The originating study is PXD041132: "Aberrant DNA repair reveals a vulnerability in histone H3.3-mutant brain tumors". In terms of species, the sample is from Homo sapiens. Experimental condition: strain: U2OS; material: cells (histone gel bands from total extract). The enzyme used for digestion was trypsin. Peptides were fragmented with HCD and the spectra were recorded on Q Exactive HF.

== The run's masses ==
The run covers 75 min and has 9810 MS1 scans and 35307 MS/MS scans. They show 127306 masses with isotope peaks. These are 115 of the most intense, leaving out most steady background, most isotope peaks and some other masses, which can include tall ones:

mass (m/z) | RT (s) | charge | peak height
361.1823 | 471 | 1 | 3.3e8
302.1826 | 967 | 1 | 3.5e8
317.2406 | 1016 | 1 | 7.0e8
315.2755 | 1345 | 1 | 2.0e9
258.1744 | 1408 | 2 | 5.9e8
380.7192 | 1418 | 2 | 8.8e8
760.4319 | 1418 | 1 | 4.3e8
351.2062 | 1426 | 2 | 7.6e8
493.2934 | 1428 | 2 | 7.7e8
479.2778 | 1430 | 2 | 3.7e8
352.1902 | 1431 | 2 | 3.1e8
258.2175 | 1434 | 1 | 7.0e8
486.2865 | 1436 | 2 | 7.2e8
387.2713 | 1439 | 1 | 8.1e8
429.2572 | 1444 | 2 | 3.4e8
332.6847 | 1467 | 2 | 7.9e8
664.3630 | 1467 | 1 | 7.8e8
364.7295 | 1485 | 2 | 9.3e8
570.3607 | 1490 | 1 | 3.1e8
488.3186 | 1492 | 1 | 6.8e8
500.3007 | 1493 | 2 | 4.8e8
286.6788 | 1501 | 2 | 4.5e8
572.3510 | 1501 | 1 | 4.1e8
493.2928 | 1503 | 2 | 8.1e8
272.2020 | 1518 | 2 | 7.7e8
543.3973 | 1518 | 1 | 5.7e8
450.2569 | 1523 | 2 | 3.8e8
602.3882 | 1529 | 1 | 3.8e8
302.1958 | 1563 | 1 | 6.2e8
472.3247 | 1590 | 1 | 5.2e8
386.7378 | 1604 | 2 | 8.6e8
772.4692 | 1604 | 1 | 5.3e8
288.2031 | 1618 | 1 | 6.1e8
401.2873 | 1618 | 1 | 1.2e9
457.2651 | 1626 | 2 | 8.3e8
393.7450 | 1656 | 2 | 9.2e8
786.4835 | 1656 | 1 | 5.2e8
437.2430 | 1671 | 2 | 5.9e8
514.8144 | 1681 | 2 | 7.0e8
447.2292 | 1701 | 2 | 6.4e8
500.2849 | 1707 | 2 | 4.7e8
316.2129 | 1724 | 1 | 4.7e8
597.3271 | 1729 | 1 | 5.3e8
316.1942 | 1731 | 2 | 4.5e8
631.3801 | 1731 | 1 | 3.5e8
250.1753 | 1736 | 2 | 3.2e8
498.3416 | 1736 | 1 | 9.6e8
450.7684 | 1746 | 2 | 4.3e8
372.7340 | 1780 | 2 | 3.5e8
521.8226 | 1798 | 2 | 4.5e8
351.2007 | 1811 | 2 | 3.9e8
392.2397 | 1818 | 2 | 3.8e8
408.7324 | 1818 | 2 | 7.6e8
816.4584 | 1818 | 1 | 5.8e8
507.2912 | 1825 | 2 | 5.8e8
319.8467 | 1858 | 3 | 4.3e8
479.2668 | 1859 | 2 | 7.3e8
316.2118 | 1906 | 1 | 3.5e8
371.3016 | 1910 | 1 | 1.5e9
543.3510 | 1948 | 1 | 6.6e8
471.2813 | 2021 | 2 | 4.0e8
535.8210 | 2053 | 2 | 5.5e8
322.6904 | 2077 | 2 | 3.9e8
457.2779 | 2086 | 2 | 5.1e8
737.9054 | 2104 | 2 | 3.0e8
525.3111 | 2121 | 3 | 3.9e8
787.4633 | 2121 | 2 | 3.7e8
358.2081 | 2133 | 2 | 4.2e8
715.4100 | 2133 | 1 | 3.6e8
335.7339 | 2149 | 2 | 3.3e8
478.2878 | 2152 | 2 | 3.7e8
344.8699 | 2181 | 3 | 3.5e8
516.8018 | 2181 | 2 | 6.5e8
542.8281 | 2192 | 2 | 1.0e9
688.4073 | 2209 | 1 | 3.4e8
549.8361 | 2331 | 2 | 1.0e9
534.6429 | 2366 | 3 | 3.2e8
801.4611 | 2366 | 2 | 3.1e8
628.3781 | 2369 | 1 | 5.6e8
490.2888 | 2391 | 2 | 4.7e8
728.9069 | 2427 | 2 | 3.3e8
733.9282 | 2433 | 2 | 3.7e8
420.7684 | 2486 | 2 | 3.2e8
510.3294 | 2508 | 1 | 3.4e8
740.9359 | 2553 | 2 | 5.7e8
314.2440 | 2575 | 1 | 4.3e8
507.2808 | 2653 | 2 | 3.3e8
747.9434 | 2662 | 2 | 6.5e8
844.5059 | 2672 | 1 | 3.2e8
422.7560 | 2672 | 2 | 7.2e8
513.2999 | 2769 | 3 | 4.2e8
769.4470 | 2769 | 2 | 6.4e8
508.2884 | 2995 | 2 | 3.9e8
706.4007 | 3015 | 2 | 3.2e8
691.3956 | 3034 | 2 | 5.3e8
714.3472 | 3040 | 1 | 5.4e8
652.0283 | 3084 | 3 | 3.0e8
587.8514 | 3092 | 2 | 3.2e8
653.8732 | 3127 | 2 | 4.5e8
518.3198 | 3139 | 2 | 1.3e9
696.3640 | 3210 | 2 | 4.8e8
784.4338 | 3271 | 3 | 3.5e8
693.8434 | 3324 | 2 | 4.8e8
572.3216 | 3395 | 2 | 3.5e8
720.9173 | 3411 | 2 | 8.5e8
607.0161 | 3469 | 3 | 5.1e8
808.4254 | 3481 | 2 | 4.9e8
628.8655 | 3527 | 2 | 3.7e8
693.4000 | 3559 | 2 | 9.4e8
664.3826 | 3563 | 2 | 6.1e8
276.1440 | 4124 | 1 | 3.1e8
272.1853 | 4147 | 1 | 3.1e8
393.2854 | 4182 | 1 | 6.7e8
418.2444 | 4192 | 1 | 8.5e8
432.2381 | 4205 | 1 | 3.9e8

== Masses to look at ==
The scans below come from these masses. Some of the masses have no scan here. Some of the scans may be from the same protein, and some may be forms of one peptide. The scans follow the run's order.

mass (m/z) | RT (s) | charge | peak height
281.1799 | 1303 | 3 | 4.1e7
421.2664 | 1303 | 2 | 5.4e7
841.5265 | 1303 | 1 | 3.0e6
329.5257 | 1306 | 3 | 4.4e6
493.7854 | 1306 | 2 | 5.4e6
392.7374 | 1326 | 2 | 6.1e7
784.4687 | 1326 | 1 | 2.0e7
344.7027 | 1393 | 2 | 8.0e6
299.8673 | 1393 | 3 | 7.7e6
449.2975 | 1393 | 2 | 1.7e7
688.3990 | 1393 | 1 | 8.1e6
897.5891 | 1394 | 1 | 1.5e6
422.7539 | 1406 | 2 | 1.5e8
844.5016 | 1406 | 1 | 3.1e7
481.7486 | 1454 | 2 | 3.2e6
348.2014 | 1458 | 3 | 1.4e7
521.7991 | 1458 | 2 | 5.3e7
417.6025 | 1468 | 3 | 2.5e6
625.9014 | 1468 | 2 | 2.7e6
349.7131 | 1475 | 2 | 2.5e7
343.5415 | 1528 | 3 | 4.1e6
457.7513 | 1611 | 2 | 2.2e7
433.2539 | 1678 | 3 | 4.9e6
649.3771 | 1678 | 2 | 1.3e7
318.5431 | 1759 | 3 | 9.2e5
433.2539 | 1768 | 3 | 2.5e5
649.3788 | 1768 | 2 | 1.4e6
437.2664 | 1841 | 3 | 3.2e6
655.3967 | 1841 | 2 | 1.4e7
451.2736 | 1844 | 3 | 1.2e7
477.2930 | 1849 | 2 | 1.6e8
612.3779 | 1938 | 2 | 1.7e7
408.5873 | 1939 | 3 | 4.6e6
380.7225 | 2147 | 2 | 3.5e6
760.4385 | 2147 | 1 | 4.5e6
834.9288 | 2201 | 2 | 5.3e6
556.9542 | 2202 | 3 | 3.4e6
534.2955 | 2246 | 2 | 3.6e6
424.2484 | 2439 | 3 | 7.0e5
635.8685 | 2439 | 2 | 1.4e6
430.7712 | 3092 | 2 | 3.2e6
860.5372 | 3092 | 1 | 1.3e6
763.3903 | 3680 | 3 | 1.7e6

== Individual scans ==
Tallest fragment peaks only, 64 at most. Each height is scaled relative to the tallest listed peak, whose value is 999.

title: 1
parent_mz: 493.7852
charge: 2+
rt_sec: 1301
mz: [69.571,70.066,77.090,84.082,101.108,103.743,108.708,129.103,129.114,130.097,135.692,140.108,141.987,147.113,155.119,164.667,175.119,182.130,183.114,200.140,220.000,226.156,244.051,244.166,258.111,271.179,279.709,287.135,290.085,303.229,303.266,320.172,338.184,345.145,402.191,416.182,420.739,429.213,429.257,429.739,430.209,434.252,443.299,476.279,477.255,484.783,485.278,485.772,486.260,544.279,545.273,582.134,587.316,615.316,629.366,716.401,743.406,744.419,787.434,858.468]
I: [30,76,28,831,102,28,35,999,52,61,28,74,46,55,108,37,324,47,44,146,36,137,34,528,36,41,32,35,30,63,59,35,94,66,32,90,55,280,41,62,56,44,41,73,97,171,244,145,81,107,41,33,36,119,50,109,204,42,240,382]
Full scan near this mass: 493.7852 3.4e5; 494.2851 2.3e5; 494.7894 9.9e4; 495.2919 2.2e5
Ion assignments:
147.113	y(1) +K
244.166	y(2) +P
443.299	y(4) +AK
629.366	y(6) +GE
716.401	y(7) +S
787.434	y(8) +A
858.468	y(9) +A
429.739	y(9)++
200.140	b(2) +KA
271.179	b(3) +A
544.279	b(6) +SGE
615.316	b(7) +A
743.406	b(8) +K
420.739	b(9)++ +P
129.103	y(1)-H2O
226.156	y(2)-H2O
182.130	b(2)-H2O
183.114	b(2)-NH3
101.108	a(1)
587.316	a(7)
484.783	p-H2O++
485.278	p-NH3++
258.111	internal GEA
287.135	internal AASG
345.145	internal ASGE
70.066	imm(P)
84.082	imm(K-NH3)
Proposed sequence: KAASGEAKPK
How sure: near certain, 99%
Protein: Histone H1.4 (H1-4, P10412) (or a close relative)

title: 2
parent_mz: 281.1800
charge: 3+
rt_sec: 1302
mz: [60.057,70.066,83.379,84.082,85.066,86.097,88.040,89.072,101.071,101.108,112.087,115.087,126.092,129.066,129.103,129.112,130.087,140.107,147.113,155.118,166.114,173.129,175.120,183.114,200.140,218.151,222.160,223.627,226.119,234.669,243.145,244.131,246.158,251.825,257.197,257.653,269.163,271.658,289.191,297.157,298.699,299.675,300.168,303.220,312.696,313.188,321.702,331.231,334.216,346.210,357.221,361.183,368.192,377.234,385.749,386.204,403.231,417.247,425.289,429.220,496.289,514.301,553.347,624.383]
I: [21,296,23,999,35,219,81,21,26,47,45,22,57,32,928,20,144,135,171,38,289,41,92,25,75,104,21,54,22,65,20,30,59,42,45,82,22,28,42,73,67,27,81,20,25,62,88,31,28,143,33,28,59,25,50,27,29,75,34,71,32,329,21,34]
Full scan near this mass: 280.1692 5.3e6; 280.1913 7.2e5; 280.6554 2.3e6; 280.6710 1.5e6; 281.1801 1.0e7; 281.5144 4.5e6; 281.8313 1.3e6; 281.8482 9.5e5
Ion assignments:
147.113	y(1) +K
218.151	y(2) +A
289.191	y(3) +A
346.210	y(4) +G
417.247	y(5) +A
514.301	y(6) +P
257.653	y(6)++
321.702	y(7)++ +K
385.749	y(8)++ +K
200.140	b(2) +AK
425.289	b(4) +KP
553.347	b(6) +AG
624.383	b(7) +A
312.696	b(7)++
129.103	y(1)-H2O
130.087	y(1)-NH3
313.188	y(7)-NH3++
377.234	y(8)-NH3++
183.114	b(2)-NH3
226.119	internal PAG
297.157	internal PAGA
368.192	internal PAGAA
70.066	imm(P)
84.082	imm(K-NH3)
101.108	imm(K)
Proposed sequence: AKKPAGAAK
How sure: near certain, 99%
Protein: Histone H1.4 (H1-4, P10412)

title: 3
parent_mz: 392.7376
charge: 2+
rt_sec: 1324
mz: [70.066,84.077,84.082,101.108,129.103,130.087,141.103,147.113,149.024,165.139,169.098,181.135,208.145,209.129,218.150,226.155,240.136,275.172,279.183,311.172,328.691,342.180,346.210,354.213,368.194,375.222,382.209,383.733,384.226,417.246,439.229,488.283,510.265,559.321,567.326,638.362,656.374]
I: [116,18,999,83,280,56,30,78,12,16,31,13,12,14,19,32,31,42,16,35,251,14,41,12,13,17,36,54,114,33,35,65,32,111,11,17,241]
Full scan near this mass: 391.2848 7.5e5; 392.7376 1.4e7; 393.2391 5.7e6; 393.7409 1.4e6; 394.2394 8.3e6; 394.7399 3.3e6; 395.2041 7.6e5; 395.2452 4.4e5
Ion assignments:
147.113	y(1) +K
218.150	y(2) +A
275.172	y(3) +G
346.210	y(4) +A
417.246	y(5) +A
209.129	y(5)++
488.283	y(6) +A
559.321	y(7) +A
656.374	y(8) +P
328.691	y(8)++
226.155	b(2) +KP
567.326	b(7)
638.362	b(8) +A
129.103	y(1)-H2O
130.087	y(1)-NH3
208.145	b(2)-H2O
279.183	b(3)-H2O
311.172	b(8)-NH3++
101.108	a(1)
383.733	p-H2O++
384.226	p-NH3++
141.103	internal PA-CO
169.098	internal PA
240.136	internal PAA
382.209	internal PAAAA
439.229	internal PAAAAG
70.066	imm(P)
84.082	imm(K-NH3)
Proposed sequence: KPAAAAGAK
How sure: near certain, 99%
Protein: Histone H1.4 (H1-4, P10412)

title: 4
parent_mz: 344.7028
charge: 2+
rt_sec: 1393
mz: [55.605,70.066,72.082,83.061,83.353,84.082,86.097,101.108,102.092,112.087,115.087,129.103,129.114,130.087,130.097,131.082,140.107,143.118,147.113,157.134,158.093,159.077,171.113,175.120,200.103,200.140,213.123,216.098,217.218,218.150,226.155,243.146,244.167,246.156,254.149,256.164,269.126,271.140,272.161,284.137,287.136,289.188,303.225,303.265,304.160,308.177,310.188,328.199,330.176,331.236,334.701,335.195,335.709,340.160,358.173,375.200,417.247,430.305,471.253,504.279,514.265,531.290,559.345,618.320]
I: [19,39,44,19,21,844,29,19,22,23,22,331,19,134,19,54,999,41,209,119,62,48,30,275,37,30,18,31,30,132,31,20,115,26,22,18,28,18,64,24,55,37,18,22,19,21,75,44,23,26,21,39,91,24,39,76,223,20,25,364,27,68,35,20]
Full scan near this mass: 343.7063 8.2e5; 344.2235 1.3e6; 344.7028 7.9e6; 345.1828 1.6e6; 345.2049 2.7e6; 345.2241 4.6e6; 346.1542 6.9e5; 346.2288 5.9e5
Ion assignments:
147.113	y(1) +K
218.150	y(2) +A
289.188	y(3) +A
417.247	y(5) +AG
504.279	y(6) +S
272.161	b(2) +K[+56.0262]S
471.253	b(5) +AGA
129.103	y(1)-H2O
130.087	y(1)-NH3
200.140	y(2)-H2O
328.199	y(4)-H2O
254.149	b(2)-H2O
157.134	a(1)
244.167	a(2)
200.103	internal AGA
216.098	internal SAG
271.140	internal AGAA
287.136	internal SAGA
84.082	imm(K-NH3)
101.108	imm(K)
Proposed sequence: K[+56.0262]SAGAAK
How sure: very likely, 85%
Other contenders: [+56.0262]-KSAGAAK - long shot, 5%
Positional isomers that this scan does not fully resolve.
Protein: Histone H1.4 (H1-4, P10412)

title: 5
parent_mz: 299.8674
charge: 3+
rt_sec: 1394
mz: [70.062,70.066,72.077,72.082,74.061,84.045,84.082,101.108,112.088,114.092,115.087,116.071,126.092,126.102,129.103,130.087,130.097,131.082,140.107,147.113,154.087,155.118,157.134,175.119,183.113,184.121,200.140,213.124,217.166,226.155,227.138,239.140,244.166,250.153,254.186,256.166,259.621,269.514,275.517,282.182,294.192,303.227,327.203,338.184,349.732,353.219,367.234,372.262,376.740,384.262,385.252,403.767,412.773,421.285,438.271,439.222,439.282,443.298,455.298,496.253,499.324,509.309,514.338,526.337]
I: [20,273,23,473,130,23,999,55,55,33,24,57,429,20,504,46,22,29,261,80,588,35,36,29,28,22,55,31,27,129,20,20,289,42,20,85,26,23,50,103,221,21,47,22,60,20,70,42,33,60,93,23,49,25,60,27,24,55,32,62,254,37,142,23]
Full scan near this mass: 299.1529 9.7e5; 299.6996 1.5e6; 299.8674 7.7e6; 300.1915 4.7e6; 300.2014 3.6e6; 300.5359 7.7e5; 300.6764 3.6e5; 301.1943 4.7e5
Ion assignments:
147.113	y(1) +K
74.061	y(1)++
244.166	y(2) +P
372.262	y(3) +K
443.298	y(4) +A
514.338	y(5) +A
349.732	y(6)++ +K[+56.0262]
385.252	y(7)++ +A
200.140	b(2) +KA
384.262	b(3) +K[+56.0262]
455.298	b(4) +A
526.337	b(5) +A
129.103	y(1)-H2O
130.087	y(1)-NH3
226.155	y(2)-H2O
227.138	y(2)-NH3
376.740	y(7)-NH3++
183.113	b(2)-NH3
367.234	b(3)-NH3
184.121	b(3)-NH3++
438.271	b(4)-NH3
509.309	b(5)-NH3
101.108	a(1)
294.192	p-NH3+++
327.203	internal AK[+56.0262]A
70.066	imm(P)
84.082	imm(K-NH3)
Proposed sequence: KAK[+56.0262]AAKPK
How sure: very likely, 90%
Protein: Histone H1.4 (H1-4, P10412)

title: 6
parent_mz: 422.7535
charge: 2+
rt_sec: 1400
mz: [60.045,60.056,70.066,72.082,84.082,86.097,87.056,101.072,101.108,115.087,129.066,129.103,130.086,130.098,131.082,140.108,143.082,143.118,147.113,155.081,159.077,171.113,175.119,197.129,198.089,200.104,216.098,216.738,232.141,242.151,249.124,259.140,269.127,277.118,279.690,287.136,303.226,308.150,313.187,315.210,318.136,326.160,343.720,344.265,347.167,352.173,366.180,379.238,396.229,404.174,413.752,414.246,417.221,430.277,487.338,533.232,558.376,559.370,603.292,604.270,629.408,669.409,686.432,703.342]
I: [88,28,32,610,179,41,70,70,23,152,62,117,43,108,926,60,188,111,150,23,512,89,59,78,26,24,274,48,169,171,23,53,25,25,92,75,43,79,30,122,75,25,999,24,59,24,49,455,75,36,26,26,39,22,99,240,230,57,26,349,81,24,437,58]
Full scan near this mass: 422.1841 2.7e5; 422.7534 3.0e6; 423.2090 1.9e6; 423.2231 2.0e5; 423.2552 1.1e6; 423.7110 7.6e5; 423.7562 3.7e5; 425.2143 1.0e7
Ion assignments:
147.113	y(1) +K
487.338	y(3) +K[+56.0262]R
558.376	y(4) +A
279.690	y(4)++
629.408	y(5) +A
315.210	y(5)++
686.432	y(6) +G
343.720	y(6)++
379.238	y(7)++ +A
159.077	b(2) +SA
216.098	b(3) +G
287.136	b(4) +A
129.103	y(1)-H2O
130.086	y(1)-NH3
669.409	y(6)-NH3
198.089	b(3)-H2O
269.127	b(4)-H2O
60.045	a(1)
131.082	a(2)
259.140	a(4)
413.752	p-H2O++
414.246	p-NH3++
101.072	internal AG-CO
115.087	internal AA-CO
129.066	internal AG
143.082	internal AA
200.104	internal AGA
84.082	imm(K-NH3)
101.108	imm(K)
Proposed sequence: SAGAAK[+56.0262]RK
How sure: very likely, 90%
Protein: Histone H1.4 (H1-4, P10412)

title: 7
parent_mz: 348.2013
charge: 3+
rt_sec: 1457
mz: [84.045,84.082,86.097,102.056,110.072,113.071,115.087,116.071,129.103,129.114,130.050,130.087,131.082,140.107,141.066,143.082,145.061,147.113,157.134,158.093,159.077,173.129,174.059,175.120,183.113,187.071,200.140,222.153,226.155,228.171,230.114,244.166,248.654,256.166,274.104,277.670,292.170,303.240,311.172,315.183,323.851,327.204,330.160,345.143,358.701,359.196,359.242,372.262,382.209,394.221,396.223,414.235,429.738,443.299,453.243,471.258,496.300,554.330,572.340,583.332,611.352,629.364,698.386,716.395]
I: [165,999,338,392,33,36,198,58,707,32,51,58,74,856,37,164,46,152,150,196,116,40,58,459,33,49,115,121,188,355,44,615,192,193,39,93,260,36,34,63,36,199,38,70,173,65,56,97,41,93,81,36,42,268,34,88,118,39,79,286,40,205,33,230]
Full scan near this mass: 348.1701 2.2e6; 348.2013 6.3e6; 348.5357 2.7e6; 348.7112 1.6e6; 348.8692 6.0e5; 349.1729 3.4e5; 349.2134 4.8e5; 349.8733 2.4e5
Relative to scan 1, this peptide measures about 56.03 Da heavier. Shared peaks include that scan's y(1), y(2), y(4), y(6), y(7) and y(9)++. Shifted by that mass: that scan's b(2) to 256.166, b(3) to 327.204.
Ion assignments:
147.113	y(1) +K
244.166	y(2) +P
372.262	y(3) +K
443.299	y(4) +A
222.153	y(4)++
572.340	y(5) +E
629.364	y(6) +G
315.183	y(6)++
716.395	y(7) +S
358.701	y(7)++
394.221	y(8)++ +A
429.738	y(9)++ +A
256.166	b(2) +K[+56.0262]A
327.204	b(3) +A
414.235	b(4) +S
471.258	b(5) +G
129.103	y(1)-H2O
130.087	y(1)-NH3
226.155	y(2)-H2O
554.330	y(5)-H2O
277.670	y(5)-H2O++
611.352	y(6)-H2O
698.386	y(7)-H2O
396.223	b(4)-H2O
453.243	b(5)-H2O
157.134	a(1)
228.171	a(2)
230.114	internal AAS
274.104	internal SGE
345.143	internal ASGE
84.045	imm(E-H2O)
84.082	imm(K-NH3)
102.056	imm(E)
Proposed sequence: K[+56.0262]AASGEAKPK
How sure: very likely, 85%
Other contenders: anything else - long shot, 15%
Protein: Histone H1.4 (H1-4, P10412) (or a close relative)

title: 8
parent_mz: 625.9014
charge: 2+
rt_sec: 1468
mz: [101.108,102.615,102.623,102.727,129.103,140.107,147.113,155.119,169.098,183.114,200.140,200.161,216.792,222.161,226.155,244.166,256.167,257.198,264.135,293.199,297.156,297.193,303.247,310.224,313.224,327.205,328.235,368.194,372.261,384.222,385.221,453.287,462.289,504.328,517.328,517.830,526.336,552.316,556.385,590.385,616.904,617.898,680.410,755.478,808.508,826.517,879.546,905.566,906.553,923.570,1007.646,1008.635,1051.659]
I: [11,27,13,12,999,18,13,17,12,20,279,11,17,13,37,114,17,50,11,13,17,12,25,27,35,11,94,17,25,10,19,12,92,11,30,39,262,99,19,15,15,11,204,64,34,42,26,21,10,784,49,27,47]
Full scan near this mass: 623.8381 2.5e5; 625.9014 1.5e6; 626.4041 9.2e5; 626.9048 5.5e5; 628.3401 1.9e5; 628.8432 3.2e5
Relative to scan 2, the neutral mass is about 409.27 Da heavier. Recurring here: scan 2's b(2) and y(1). Shifted by that mass, divided by the ion's charge: scan 2's y(4) to 755.478 (y(7) here), y(5) to 826.517 (y(8) here), y(6) to 923.570 (y(9) here), y(6)++ to 462.289 (y(9)++ here), y(7)++ to 526.336 (y(10)++ here).
Ion assignments:
147.113	y(1) +K
244.166	y(2) +P
372.261	y(3) +K
556.385	y(4) +K[+56.0262]
755.478	y(7) +GAA
826.517	y(8) +A
923.570	y(9) +P
462.289	y(9)++
1051.659	y(10) +K
526.336	y(10)++
590.385	y(11)++ +K
200.140	b(2) +AK
328.235	b(3) +K
879.546	b(9)
1007.646	b(10) +K
504.328	b(10)++
129.103	y(1)-H2O
226.155	y(2)-H2O
183.114	b(2)-NH3
310.224	b(3)-H2O
169.098	internal PA
256.167	internal AK[+56.0262]
257.198	internal KK
297.156	internal PAGA
297.193	internal KPA
313.224	internal K[+56.0262]K
327.205	internal AAK[+56.0262]
368.194	internal PAGAA
384.222	internal GAAK[+56.0262]
552.316	internal PAGAAK[+56.0262]
101.108	imm(K)
Proposed sequence: AKKPAGAAK[+56.0262]KPK
How sure: very likely, 90%
Protein: Histone H1.4 (H1-4, P10412)

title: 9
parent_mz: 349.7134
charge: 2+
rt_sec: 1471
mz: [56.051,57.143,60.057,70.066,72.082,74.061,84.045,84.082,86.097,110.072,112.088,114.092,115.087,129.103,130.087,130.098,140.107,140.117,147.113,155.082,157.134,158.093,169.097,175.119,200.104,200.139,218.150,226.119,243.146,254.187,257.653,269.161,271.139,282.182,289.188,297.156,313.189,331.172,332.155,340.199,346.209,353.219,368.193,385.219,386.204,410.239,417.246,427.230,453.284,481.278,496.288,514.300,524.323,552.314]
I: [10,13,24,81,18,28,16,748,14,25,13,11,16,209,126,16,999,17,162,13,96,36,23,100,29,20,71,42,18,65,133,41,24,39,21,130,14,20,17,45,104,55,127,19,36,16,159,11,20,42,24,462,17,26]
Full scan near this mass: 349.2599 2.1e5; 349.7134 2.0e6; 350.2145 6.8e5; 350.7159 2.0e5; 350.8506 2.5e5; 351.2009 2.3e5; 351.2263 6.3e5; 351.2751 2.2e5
Ion assignments:
147.113	y(1) +K
218.150	y(2) +A
289.188	y(3) +A
346.209	y(4) +G
417.246	y(5) +A
514.300	y(6) +P
257.653	y(6)++
282.182	b(2) +[+56.0262]-KP
353.219	b(3) +A
410.239	b(4) +G
481.278	b(5) +A
552.314	b(6) +A
129.103	y(1)-H2O
130.087	y(1)-NH3
200.139	y(2)-H2O
157.134	a(1)
254.187	a(2)
453.284	a(5)
524.323	a(6)
200.104	internal AGA
226.119	internal PAG
271.139	internal AGAA
297.156	internal PAGA
368.193	internal PAGAA
70.066	imm(P)
84.082	imm(K-NH3)
Proposed sequence: [+56.0262]-KPAGAAK
How sure: toss-up, 45%
Other contenders: K[+56.0262]PAGAAK - toss-up, 45%
Positional isomers that this scan does not fully resolve.
Protein: Histone H1.4 (H1-4, P10412) (or a close relative)

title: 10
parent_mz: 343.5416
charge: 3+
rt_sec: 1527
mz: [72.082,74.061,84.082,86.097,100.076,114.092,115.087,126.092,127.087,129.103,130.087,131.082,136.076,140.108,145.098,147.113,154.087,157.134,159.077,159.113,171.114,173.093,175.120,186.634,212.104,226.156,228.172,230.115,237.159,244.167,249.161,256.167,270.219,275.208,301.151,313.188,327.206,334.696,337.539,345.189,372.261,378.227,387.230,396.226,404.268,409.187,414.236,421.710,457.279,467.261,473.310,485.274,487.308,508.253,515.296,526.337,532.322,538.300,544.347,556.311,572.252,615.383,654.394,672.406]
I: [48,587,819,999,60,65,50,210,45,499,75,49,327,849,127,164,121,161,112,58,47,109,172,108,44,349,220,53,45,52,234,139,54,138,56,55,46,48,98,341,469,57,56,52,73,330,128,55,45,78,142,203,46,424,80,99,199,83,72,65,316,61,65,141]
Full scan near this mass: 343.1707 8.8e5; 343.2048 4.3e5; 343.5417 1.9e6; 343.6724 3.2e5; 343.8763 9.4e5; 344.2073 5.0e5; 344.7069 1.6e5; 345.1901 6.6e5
Ion assignments:
147.113	y(1) +K
74.061	y(1)++
275.208	y(2) +K
372.261	y(3) +P
186.634	y(3)++
473.310	y(4) +T
237.159	y(4)++
544.347	y(5) +A
615.383	y(6) +A
672.406	y(7) +G
387.230	y(8)++ +T
256.167	b(2) +K[+56.0262]A
414.236	b(4) +TG
485.274	b(5) +A
556.311	b(6) +A
129.103	y(1)-H2O
130.087	y(1)-NH3
526.337	y(5)-H2O
654.394	y(7)-H2O
378.227	y(8)-H2O++
396.226	b(4)-H2O
467.261	b(5)-H2O
538.300	b(6)-H2O
157.134	a(1)
228.172	a(2)
457.279	a(5)
337.539	p-H2O+++
212.104	internal ATG-H2O
230.115	internal ATG
301.151	internal ATGA
327.206	internal TPK
84.082	imm(K-NH3)
Proposed sequence: K[+56.0262]ATGAATPKK
How sure: toss-up, 60%
Other contenders: [+56.0262]-KATGAATPKK - long shot, 30%
Positional isomers that this scan does not fully resolve.
Protein: Histone H1.4 (H1-4, P10412)

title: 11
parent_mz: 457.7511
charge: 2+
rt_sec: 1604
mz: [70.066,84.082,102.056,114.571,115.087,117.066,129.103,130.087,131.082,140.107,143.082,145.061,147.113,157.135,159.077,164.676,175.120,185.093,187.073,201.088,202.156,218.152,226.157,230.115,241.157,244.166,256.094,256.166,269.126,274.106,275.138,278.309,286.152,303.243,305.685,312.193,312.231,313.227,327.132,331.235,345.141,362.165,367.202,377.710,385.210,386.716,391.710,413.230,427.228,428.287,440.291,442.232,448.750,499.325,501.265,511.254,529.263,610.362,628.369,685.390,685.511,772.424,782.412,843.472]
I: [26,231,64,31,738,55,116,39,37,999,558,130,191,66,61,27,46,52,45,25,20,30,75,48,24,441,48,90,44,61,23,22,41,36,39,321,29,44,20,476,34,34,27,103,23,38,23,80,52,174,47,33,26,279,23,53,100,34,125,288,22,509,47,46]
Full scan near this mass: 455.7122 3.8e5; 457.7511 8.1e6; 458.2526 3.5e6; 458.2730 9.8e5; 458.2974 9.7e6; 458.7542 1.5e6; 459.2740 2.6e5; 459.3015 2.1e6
Ion assignments:
147.113	y(1) +K
244.166	y(2) +P
428.287	y(3) +K[+56.0262]
499.325	y(4) +A
628.369	y(5) +E
685.390	y(6) +G
772.424	y(7) +S
386.716	y(7)++
143.082	b(2) +AA
230.115	b(3) +S
129.103	y(1)-H2O
130.087	y(1)-NH3
226.157	y(2)-H2O
610.362	y(5)-H2O
305.685	y(5)-H2O++
377.710	y(7)-H2O++
413.230	y(8)-H2O++
269.126	b(4)-H2O
115.087	a(2)
448.750	p-H2O++
117.066	internal SG-CO
131.082	internal AS-CO
145.061	internal SG
159.077	internal AS
187.073	internal GE
201.088	internal EA
256.094	internal SGE-H2O
256.166	internal AK[+56.0262]
274.106	internal SGE
345.141	internal ASGE
367.202	internal EAK[+56.0262]-H2O
385.210	internal EAK[+56.0262]
442.232	internal GEAK[+56.0262]
70.066	imm(P)
84.082	imm(K-NH3)
102.056	imm(E)
Proposed sequence: AASGEAK[+56.0262]PK
How sure: very likely, 90%
Protein: Histone H1.4 (H1-4, P10412) (or a close relative)

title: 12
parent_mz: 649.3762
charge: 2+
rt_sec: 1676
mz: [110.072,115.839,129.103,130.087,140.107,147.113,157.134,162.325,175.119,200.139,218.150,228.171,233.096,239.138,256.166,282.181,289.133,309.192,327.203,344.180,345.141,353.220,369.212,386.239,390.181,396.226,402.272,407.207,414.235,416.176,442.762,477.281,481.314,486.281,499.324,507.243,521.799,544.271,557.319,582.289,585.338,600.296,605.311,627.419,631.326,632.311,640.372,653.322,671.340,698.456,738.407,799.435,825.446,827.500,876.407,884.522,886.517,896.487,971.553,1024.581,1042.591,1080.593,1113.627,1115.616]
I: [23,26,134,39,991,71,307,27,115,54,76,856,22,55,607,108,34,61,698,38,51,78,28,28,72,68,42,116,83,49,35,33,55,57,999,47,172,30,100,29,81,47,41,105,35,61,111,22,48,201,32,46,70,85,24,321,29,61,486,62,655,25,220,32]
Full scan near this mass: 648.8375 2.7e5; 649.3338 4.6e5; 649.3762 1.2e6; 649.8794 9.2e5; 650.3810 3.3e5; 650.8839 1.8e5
Against scan 7, the neutral mass is about 255.16 Da heavier. The peaks in common include scan 7's b(2), b(3), b(4) and y(1). Moved by the same mass: scan 7's y(2) to 499.324 (y(4) here), y(3) to 627.419 (y(5) here), y(4) to 698.456 (y(6) here), y(5) to 827.500 (y(7) here), y(6) to 884.522 (y(8) here).
Ion assignments:
147.113	y(1) +K
218.150	y(2) +A
402.272	y(3) +K[+56.0262]
499.324	y(4) +P
627.419	y(5) +K
698.456	y(6) +A
827.500	y(7) +E
884.522	y(8) +G
442.762	y(8)++
971.553	y(9) +S
486.281	y(9)++
1042.591	y(10) +A
521.799	y(10)++
1113.627	y(11) +A
557.319	y(11)++
256.166	b(2) +K[+56.0262]A
327.203	b(3) +A
414.235	b(4) +S
600.296	b(6) +GE
671.340	b(7) +A
799.435	b(8) +K
896.487	b(9) +P
129.103	y(1)-H2O
130.087	y(1)-NH3
200.139	y(2)-H2O
481.314	y(4)-H2O
1024.581	y(10)-H2O
239.138	b(2)-NH3
309.192	b(3)-H2O
396.226	b(4)-H2O
582.289	b(6)-H2O
653.322	b(7)-H2O
157.134	a(1)
228.171	a(2)
386.239	a(4)
640.372	p-H2O++
282.181	internal PK[+56.0262]
345.141	internal ASGE
353.220	internal PK[+56.0262]A
Proposed sequence: K[+56.0262]AASGEAKPK[+56.0262]AK
How sure: very likely, 85%
Other contenders: [+56.0262]-KAASGEAKPK[+56.0262]AK - long shot, 5%
Positional isomers that this scan does not fully resolve.
Protein: Histone H1.4 (H1-4, P10412) (or a close relative)

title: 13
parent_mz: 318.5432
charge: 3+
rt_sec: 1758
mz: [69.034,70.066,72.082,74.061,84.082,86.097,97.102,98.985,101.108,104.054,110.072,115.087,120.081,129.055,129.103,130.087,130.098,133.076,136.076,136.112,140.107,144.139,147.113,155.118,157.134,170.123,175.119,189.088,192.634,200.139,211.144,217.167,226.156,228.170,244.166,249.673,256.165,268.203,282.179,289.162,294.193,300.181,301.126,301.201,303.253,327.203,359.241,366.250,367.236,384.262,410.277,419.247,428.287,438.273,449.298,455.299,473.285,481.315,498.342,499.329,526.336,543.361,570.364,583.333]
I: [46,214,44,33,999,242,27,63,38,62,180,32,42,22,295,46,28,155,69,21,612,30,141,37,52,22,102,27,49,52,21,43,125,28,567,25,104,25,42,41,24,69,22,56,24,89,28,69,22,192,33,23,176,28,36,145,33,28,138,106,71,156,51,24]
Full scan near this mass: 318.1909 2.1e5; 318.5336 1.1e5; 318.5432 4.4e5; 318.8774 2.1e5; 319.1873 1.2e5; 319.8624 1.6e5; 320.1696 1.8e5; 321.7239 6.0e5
Compared with scan 5, the neutral mass is about 56.03 Da heavier. The peaks in common include scan 5's b(2), b(3), b(4), b(5), y(1), y(1)++ and y(2). Shifted by that mass: that scan's y(3) to 428.287, y(4) to 499.329, y(5) to 570.364.
Ion assignments:
147.113	y(1) +K
74.061	y(1)++
244.166	y(2) +P
428.287	y(3) +K[+56.0262]
499.329	y(4) +A
570.364	y(5) +A
200.139	b(2) +KA
384.262	b(3) +K[+56.0262]
192.634	b(3)++
455.299	b(4) +A
526.336	b(5) +A
129.103	y(1)-H2O
130.087	y(1)-NH3
226.156	y(2)-H2O
410.277	y(3)-H2O
481.315	y(4)-H2O
366.250	b(3)-H2O
367.236	b(3)-NH3
438.273	b(4)-NH3
101.108	a(1)
498.342	a(5)
327.203	internal AK[+56.0262]A
70.066	imm(P)
84.082	imm(K-NH3)
Proposed sequence: KAK[+56.0262]AAK[+56.0262]PK
How sure: toss-up, 60%
Other contenders: K[+56.0262]AKAAK[+56.0262]PK - long shot, 25%
Positional isomers that this scan does not fully resolve.
Protein: Histone H1.4 (H1-4, P10412)

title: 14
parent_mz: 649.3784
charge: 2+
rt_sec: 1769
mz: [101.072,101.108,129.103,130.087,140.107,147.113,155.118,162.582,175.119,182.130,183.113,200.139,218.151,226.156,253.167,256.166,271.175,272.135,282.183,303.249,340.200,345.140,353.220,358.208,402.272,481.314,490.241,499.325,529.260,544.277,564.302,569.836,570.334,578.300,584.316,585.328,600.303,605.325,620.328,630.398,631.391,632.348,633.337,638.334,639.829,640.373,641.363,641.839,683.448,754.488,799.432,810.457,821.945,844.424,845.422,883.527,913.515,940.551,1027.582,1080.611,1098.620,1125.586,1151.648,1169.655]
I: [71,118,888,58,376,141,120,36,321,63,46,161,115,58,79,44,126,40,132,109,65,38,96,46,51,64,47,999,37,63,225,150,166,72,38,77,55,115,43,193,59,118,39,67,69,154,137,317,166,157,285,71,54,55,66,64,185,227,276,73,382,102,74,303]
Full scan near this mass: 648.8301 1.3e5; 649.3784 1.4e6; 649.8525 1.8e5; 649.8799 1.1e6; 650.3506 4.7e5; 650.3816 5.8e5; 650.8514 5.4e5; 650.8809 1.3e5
Same precursor as scan 12, but 2 min later. A modification may sit on another residue here, which would move the fragments between the two sites. Recurring here: that scan's b(8), y(1), y(2), y(3) and y(4).
Ion assignments:
147.113	y(1) +K
218.151	y(2) +A
402.272	y(3) +K[+56.0262]
499.325	y(4) +P
683.448	y(5) +K[+56.0262]
754.488	y(6) +A
883.527	y(7) +E
940.551	y(8) +G
1027.582	y(9) +S
1098.620	y(10) +A
1169.655	y(11) +A
585.328	y(11)++
200.139	b(2) +KA
271.175	b(3) +A
358.208	b(4) +S
544.277	b(6) +GE
799.432	b(8) +AK[+56.0262]
1080.611	b(10) +PK[+56.0262]
1151.648	b(11) +A
129.103	y(1)-H2O
130.087	y(1)-NH3
481.314	y(4)-H2O
182.130	b(2)-H2O
183.113	b(2)-NH3
253.167	b(3)-H2O
340.200	b(4)-H2O
101.108	a(1)
640.373	p-H2O++
256.166	internal AK[+56.0262]
282.183	internal K[+56.0262]P
345.140	internal ASGE
353.220	internal AK[+56.0262]P
Proposed sequence: KAASGEAK[+56.0262]PK[+56.0262]AK
How sure: very likely, 90%
Protein: Histone H1.4 (H1-4, P10412) (or a close relative)

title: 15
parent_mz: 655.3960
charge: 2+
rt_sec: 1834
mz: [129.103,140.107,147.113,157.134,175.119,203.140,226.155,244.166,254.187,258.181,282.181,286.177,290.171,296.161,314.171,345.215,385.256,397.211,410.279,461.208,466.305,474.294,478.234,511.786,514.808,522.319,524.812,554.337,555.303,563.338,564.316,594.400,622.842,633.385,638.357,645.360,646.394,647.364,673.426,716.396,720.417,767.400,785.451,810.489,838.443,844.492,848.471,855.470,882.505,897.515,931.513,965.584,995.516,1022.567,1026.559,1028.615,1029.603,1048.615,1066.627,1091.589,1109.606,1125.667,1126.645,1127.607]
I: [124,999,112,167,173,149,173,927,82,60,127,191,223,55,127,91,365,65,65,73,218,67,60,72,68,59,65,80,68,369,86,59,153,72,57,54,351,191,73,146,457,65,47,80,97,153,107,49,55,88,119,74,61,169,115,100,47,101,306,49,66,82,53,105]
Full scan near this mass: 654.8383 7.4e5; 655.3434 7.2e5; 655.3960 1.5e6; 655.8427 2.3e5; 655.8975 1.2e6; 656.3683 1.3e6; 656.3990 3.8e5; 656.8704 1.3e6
Ion assignments:
147.113	y(1) +K
244.166	y(2) +P
345.215	y(3) +T
645.360	y(7)
716.396	y(8) +A
844.492	y(9) +K
1028.615	y(10) +K[+56.0262]
514.808	y(10)++
1125.667	y(11) +P
563.338	y(11)++
282.181	b(2) +K[+56.0262]P
466.305	b(3) +K[+56.0262]
594.400	b(4) +K
965.584	b(9)
1066.627	b(10) +T
129.103	y(1)-H2O
226.155	y(2)-H2O
554.337	y(11)-H2O++
474.294	b(9)-H2O++
1048.615	b(10)-H2O
524.812	b(10)-H2O++
157.134	a(1)
254.187	a(2)
646.394	p-H2O++
410.279	internal PK[+56.0262]K
Proposed sequence: K[+56.0262]PK[+56.0262]KATGAATPK
How sure: very likely, 90%
Protein: Histone H1.4 (H1-4, P10412)

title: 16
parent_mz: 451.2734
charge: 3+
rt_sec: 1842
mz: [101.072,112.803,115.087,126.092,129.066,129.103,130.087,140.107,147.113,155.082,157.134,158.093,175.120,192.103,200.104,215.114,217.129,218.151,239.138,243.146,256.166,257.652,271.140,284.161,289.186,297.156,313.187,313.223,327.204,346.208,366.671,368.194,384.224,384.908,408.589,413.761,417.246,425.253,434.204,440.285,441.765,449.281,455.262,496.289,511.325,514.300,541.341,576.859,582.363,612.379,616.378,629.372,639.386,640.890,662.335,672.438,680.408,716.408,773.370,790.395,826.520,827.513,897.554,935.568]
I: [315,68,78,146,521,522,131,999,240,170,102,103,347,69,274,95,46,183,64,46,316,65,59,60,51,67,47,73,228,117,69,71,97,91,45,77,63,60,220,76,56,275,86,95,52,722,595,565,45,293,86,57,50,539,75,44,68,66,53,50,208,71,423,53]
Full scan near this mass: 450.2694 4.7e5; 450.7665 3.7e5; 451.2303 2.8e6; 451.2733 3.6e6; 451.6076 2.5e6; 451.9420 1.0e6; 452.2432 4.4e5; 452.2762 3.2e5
Ion assignments:
147.113	y(1) +K
218.151	y(2) +A
289.186	y(3) +A
346.208	y(4) +G
417.246	y(5) +A
514.300	y(6) +P
257.652	y(6)++
826.520	y(8) +K[+56.0262]K
413.761	y(8)++
897.554	y(9) +A
449.281	y(9)++
541.341	y(10)++ +K[+56.0262]
576.859	y(11)++ +A
384.908	y(11)+++
612.379	y(12)++ +A
408.589	y(12)+++
640.890	y(13)++ +G
129.066	b(2) +AG
200.104	b(3) +A
271.140	b(4) +A
455.262	b(5) +K[+56.0262]
935.568	b(9)
129.103	y(1)-H2O
130.087	y(1)-NH3
313.187	y(7)-NH3++
101.072	a(2)
243.146	a(4)
256.166	internal AK[+56.0262]
297.156	internal PAGA
313.223	internal K[+56.0262]K
327.204	internal AAK[+56.0262]
368.194	internal PAGAA
384.224	internal GAAK[+56.0262]
440.285	internal K[+56.0262]AK[+56.0262]
511.325	internal AK[+56.0262]AK[+56.0262]
Proposed sequence: AGAAK[+56.0262]AK[+56.0262]KPAGAAK
How sure: toss-up, 45%
Other contenders: AGAAK[+56.0262]AKK[+56.0262]PAGAAK - toss-up, 40%
Positional isomers that this scan does not fully resolve.
Protein: Histone H1.4 (H1-4, P10412)

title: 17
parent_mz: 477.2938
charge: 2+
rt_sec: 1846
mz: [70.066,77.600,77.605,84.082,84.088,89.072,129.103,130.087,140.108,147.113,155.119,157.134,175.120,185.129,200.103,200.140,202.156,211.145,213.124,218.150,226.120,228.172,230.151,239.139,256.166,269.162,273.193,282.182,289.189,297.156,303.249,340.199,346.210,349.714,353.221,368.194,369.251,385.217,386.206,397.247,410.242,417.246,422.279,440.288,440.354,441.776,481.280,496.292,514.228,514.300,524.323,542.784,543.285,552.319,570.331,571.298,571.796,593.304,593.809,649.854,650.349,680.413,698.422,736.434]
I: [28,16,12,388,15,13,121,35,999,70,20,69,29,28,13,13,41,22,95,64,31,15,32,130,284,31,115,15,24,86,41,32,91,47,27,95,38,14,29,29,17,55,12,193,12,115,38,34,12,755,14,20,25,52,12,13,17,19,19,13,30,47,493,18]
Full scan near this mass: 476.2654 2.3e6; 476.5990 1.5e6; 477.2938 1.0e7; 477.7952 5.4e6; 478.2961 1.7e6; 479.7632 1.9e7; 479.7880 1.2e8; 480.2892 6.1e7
Against scan 2, this peptide measures about 112.05 Da heavier. Recurring here: that scan's y(1), y(2), y(3), y(4), y(5) and y(6). Shifted by that mass, divided by the ion's charge: that scan's b(7) to 736.434, y(8)++ to 441.776.
Ion assignments:
147.113	y(1) +K
218.150	y(2) +A
289.189	y(3) +A
346.210	y(4) +G
417.246	y(5) +A
514.300	y(6) +P
698.422	y(7) +K[+56.0262]
349.714	y(7)++
441.776	y(8)++ +K[+56.0262]
256.166	b(2) +AK[+56.0262]
440.288	b(3) +K[+56.0262]
736.434	b(7)
129.103	y(1)-H2O
130.087	y(1)-NH3
200.140	y(2)-H2O
239.139	b(2)-NH3
422.279	b(3)-H2O
228.172	a(2)
200.103	internal AGA
226.120	internal PAG
282.182	internal K[+56.0262]P
297.156	internal PAGA
353.221	internal K[+56.0262]PA
368.194	internal PAGAA
369.251	internal K[+56.0262]K[+56.0262]
410.242	internal K[+56.0262]PAG
70.066	imm(P)
84.082	imm(K-NH3)
Proposed sequence: AK[+56.0262]K[+56.0262]PAGAAK
How sure: very likely, 90%
Protein: Histone H1.4 (H1-4, P10412)

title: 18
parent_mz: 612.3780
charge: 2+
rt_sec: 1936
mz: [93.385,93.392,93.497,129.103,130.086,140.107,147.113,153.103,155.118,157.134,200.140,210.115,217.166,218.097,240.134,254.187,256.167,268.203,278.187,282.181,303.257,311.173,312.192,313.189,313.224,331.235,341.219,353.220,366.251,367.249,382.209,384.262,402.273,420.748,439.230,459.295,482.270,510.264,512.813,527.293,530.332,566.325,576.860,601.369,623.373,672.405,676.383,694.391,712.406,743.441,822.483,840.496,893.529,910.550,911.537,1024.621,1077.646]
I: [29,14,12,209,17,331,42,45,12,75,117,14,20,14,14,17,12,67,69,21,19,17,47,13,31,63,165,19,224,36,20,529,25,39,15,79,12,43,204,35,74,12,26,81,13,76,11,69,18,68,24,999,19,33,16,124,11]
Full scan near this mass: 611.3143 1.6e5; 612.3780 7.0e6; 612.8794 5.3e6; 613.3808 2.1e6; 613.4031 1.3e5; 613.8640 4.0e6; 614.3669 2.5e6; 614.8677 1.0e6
Ion assignments:
147.113	y(1) +K
331.235	y(2) +K[+56.0262]
402.273	y(3) +A
459.295	y(4) +G
530.332	y(5) +A
601.369	y(6) +A
672.405	y(7) +A
743.441	y(8) +A
840.496	y(9) +P
420.748	y(9)++
1024.621	y(10) +K[+56.0262]
512.813	y(10)++
576.860	y(11)++ +K
200.140	b(2) +AK
384.262	b(3) +K[+56.0262]
822.483	b(9)
893.529	b(10) +A
1077.646	b(11) +K[+56.0262]
129.103	y(1)-H2O
130.086	y(1)-NH3
313.224	y(2)-H2O
366.251	b(3)-H2O
240.134	internal PAA
254.187	internal K[+56.0262]P-CO
256.167	internal AK[+56.0262]
282.181	internal K[+56.0262]P
311.173	internal PAAA
313.189	internal GAK[+56.0262]
353.220	internal K[+56.0262]PA
382.209	internal PAAAA
439.230	internal PAAAAG
Proposed sequence: AKK[+56.0262]PAAAAGAK[+56.0262]K
How sure: very likely, 90%
Protein: Histone H1.4 (H1-4, P10412)

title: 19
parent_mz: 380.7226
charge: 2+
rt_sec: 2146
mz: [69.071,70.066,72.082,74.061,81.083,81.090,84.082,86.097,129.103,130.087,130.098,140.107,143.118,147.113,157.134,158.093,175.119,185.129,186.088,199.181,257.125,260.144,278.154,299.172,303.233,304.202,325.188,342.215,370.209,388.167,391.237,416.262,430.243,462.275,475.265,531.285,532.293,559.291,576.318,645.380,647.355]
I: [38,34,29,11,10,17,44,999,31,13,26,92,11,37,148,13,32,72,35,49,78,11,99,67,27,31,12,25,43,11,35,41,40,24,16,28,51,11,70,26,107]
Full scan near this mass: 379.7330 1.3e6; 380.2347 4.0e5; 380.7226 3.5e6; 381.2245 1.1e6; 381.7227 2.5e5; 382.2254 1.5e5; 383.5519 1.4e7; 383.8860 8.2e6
Ion assignments:
147.113	y(1) +K
278.154	y(2) +M
391.237	y(3) +I
462.275	y(4) +A
576.318	y(5) +N
647.355	y(6) +A
185.129	b(2) +IA
299.172	b(3) +N
370.209	b(4) +A
129.103	y(1)-H2O
130.087	y(1)-NH3
260.144	y(2)-H2O
559.291	y(5)-NH3
157.134	a(2)
342.215	a(4)
158.093	internal AN-CO
186.088	internal AN
257.125	internal ANA
84.082	imm(K-NH3)
86.097	imm(L/I)
Proposed sequence: IANAIMK
How sure: near certain, 99%
Protein: Fumarate hydratase, mitochondrial (FH, P07954)

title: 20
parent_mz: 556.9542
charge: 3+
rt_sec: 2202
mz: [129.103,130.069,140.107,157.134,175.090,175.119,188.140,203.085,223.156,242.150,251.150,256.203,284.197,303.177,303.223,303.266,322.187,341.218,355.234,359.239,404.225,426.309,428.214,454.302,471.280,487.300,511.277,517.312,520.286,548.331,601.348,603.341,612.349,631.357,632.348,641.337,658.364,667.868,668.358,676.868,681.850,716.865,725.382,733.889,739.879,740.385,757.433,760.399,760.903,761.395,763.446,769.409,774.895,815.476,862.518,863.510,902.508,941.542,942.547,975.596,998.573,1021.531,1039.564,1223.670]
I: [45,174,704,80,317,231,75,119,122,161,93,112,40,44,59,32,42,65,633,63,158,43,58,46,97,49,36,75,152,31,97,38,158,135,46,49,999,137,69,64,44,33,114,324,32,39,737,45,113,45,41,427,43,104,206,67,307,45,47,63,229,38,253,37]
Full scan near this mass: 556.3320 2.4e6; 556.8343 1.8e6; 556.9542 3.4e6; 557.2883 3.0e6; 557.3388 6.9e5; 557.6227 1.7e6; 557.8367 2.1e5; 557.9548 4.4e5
Ion assignments:
175.119	y(1) +R
303.177	y(2) +Q
404.225	y(3) +T
517.312	y(4) +I
631.357	y(5) +N
815.476	y(6) +K[+56.0262]
902.508	y(7) +S
1039.564	y(8) +H
520.286	y(8)++
612.349	y(9)++ +K[+56.0262]
676.868	y(10)++ +E
733.889	y(11)++ +N
769.409	y(12)++ +A
203.085	b(2) +MA
511.277	y(8)-H2O++
603.341	y(9)-H2O++
667.868	y(10)-H2O++
668.358	y(10)-NH3++
725.382	y(11)-NH3++
760.399	y(12)-H2O++
760.903	y(12)-NH3++
175.090	a(2)
428.214	internal NEK[+56.0262]
Proposed sequence: MANEK[+56.0262]HSK[+56.0262]NITQR
How sure: very likely, 90%
Protein: Stress-associated endoplasmic reticulum protein 1 (SERP1, Q9Y6X1) (or a close relative)

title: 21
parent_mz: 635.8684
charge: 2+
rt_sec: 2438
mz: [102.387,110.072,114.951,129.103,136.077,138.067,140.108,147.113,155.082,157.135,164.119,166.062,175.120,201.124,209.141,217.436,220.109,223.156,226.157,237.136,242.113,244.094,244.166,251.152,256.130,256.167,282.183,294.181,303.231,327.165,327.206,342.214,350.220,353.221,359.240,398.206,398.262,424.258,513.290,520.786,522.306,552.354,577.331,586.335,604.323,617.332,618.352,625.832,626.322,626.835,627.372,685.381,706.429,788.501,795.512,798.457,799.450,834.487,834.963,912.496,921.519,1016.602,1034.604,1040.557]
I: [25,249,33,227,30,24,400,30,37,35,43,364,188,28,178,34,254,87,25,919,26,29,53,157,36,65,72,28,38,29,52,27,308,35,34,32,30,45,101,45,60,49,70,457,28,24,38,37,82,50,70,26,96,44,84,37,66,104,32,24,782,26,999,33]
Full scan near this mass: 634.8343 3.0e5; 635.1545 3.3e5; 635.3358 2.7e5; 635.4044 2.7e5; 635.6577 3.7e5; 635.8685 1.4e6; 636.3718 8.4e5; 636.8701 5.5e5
Ion assignments:
175.120	y(1) +R
359.240	y(2) +K[+56.0262]
522.306	y(3) +Y
706.429	y(4) +K[+56.0262]
834.487	y(5) +Q
921.519	y(6) +S
1034.604	y(7) +L
586.335	y(8)++ +H
237.136	b(2) +VH
350.220	b(3) +L
912.496	b(7)
342.214	y(2)-NH3
1016.602	y(7)-H2O
577.331	y(8)-H2O++
209.141	a(2)
201.124	internal LS
223.156	internal HL-CO
251.152	internal HL
110.072	imm(H)
136.077	imm(Y)
Proposed sequence: VHLSQK[+56.0262]YK[+56.0262]R
How sure: very likely, 90%
Protein: Matrin-3 (MATR3, P43243)

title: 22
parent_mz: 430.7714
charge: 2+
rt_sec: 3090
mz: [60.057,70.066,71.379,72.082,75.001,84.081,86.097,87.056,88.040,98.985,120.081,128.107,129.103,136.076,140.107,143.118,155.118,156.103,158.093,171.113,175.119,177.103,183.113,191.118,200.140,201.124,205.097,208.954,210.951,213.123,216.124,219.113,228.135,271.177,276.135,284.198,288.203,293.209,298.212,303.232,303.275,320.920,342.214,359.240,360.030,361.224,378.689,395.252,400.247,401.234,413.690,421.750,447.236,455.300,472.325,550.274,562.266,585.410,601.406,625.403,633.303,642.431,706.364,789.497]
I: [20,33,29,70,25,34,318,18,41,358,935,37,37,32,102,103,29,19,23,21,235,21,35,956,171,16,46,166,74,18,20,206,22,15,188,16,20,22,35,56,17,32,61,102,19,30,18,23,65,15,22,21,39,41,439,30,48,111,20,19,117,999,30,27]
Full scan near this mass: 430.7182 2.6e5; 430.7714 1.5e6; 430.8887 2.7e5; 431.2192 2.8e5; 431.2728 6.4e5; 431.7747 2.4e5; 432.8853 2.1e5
Ion assignments:
175.119	y(1) +R
359.240	y(2) +K[+56.0262]
472.325	y(3) +L
585.410	y(4) +I
293.209	y(4)++
642.431	y(5) +G
789.497	y(6) +F
395.252	y(6)++
219.113	b(2) +AF
276.135	b(3) +G
158.093	y(1)-NH3
342.214	y(2)-NH3
455.300	y(3)-NH3
625.403	y(5)-NH3
191.118	a(2)
143.118	internal GI-CO
171.113	internal GI
177.103	internal FG-CO
205.097	internal FG
284.198	internal GIL
298.212	internal LK[+56.0262]
86.097	imm(L/I)
120.081	imm(F)
Proposed sequence: AFGILK[+56.0262]R
How sure: very likely, 90%
Protein: Fumarate hydratase, mitochondrial (FH, P07954)

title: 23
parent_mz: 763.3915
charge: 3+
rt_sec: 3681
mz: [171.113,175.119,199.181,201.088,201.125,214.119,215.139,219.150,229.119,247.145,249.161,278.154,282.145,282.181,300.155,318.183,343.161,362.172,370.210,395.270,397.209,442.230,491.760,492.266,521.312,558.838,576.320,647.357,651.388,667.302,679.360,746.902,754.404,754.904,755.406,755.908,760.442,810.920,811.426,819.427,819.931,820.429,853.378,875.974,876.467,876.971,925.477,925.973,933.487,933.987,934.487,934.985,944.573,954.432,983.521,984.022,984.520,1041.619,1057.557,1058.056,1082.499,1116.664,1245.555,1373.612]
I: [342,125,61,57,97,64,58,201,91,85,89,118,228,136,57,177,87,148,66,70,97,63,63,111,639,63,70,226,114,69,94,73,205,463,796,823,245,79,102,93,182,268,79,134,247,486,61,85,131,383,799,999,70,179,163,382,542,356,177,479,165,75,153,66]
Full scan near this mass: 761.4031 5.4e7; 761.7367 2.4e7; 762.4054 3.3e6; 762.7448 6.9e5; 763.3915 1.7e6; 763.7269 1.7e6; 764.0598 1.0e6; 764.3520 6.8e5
Ion assignments:
278.154	y(2) +MK
576.320	y(5) +NAI
647.357	y(6) +A
760.442	y(7) +I
944.573	y(8) +K[+56.0262]
1041.619	y(9) +P
521.312	y(9)++
214.119	b(3) +AAA
343.161	b(4) +E
442.230	b(5) +V
667.302	b(7)-NH3
Proposed sequence: AAAEVNQDYGLDPK[+56.0262]IANAIMK
How sure: toss-up, 40%
Other contenders: anything else - toss-up, 60%
Protein: Fumarate hydratase, mitochondrial (FH, P07954), if the peptide is right

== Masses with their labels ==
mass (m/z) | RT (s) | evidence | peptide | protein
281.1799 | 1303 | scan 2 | AKKPAGAAK | H1-4
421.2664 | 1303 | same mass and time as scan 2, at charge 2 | AKKPAGAAK | H1-4
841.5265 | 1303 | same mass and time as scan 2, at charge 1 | AKKPAGAAK | H1-4
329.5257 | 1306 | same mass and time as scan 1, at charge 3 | KAASGEAKPK | H1-4 (or a close relative)
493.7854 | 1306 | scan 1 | KAASGEAKPK | H1-4 (or a close relative)
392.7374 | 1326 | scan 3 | KPAAAAGAK | H1-4
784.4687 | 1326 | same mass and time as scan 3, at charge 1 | KPAAAAGAK | H1-4
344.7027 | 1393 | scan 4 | K[+56.0262]SAGAAK (site uncertain) | H1-4
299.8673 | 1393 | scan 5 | KAK[+56.0262]AAKPK | H1-4
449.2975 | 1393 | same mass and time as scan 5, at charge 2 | KAK[+56.0262]AAKPK | H1-4
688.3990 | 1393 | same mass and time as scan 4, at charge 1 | K[+56.0262]SAGAAK (site uncertain) | H1-4
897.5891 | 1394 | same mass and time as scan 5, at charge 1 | KAK[+56.0262]AAKPK | H1-4
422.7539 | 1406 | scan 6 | SAGAAK[+56.0262]RK | H1-4
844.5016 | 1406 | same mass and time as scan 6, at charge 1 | SAGAAK[+56.0262]RK | H1-4
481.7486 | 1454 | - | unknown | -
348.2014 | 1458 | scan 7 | K[+56.0262]AASGEAKPK | H1-4 (or a close relative)
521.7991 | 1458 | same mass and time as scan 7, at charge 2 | K[+56.0262]AASGEAKPK | H1-4 (or a close relative)
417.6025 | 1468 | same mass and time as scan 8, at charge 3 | AKKPAGAAK[+56.0262]KPK | H1-4
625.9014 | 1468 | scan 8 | AKKPAGAAK[+56.0262]KPK | H1-4
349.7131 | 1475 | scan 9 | [+56.0262]-KPAGAAK (site uncertain) | H1-4 (or a close relative)
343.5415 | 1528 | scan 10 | K[+56.0262]ATGAATPKK (site uncertain) | H1-4
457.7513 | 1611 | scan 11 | AASGEAK[+56.0262]PK | H1-4 (or a close relative)
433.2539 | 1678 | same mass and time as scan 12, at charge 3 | K[+56.0262]AASGEAKPK[+56.0262]AK (site uncertain) | H1-4 (or a close relative)
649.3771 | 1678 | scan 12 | K[+56.0262]AASGEAKPK[+56.0262]AK (site uncertain) | H1-4 (or a close relative)
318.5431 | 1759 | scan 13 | KAK[+56.0262]AAK[+56.0262]PK (site uncertain) | H1-4
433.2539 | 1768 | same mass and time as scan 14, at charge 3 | KAASGEAK[+56.0262]PK[+56.0262]AK | H1-4 (or a close relative)
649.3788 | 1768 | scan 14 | KAASGEAK[+56.0262]PK[+56.0262]AK | H1-4 (or a close relative)
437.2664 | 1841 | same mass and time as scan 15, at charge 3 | K[+56.0262]PK[+56.0262]KATGAATPK | H1-4
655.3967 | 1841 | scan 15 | K[+56.0262]PK[+56.0262]KATGAATPK | H1-4
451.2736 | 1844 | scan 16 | AGAAK[+56.0262]AK[+56.0262]KPAGAAK (site uncertain) | H1-4
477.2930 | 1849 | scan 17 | AK[+56.0262]K[+56.0262]PAGAAK | H1-4
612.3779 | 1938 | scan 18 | AKK[+56.0262]PAAAAGAK[+56.0262]K | H1-4
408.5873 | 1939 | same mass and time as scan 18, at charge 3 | AKK[+56.0262]PAAAAGAK[+56.0262]K | H1-4
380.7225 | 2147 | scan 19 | IANAIMK | FH
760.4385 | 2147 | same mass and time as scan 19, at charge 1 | IANAIMK | FH
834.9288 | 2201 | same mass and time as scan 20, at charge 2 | MANEK[+56.0262]HSK[+56.0262]NITQR | SERP1 (or a close relative)
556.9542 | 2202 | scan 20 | MANEK[+56.0262]HSK[+56.0262]NITQR | SERP1 (or a close relative)
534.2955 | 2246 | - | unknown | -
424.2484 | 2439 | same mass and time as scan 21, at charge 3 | VHLSQK[+56.0262]YK[+56.0262]R | MATR3
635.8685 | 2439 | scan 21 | VHLSQK[+56.0262]YK[+56.0262]R | MATR3
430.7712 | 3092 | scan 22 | AFGILK[+56.0262]R | FH
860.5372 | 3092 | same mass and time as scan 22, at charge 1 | AFGILK[+56.0262]R | FH
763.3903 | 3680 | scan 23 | AAAEVNQDYGLDPK[+56.0262]IANAIMK (only a guess) | FH, if the peptide is right

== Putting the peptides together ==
- Scans 1, 2, 3, 4, 5, 6, 7, 8, 9, 10, 11, 12, 13, 14, 15, 16, 17 and 18: 14 peptides of Histone H1.4 (H1-4, P10412). These scans cover residues 26-34, 110-121, 123-149, 158-169 and 175-182 of its 219 residues. 4 of the peptides could also come from a close relative.
- Scans 19 and 22: 2 peptides of Fumarate hydratase, mitochondrial (FH, P07954). These scans cover residues 95-101 and 116-122 of its 510 residues. Scan 23 may belong here too.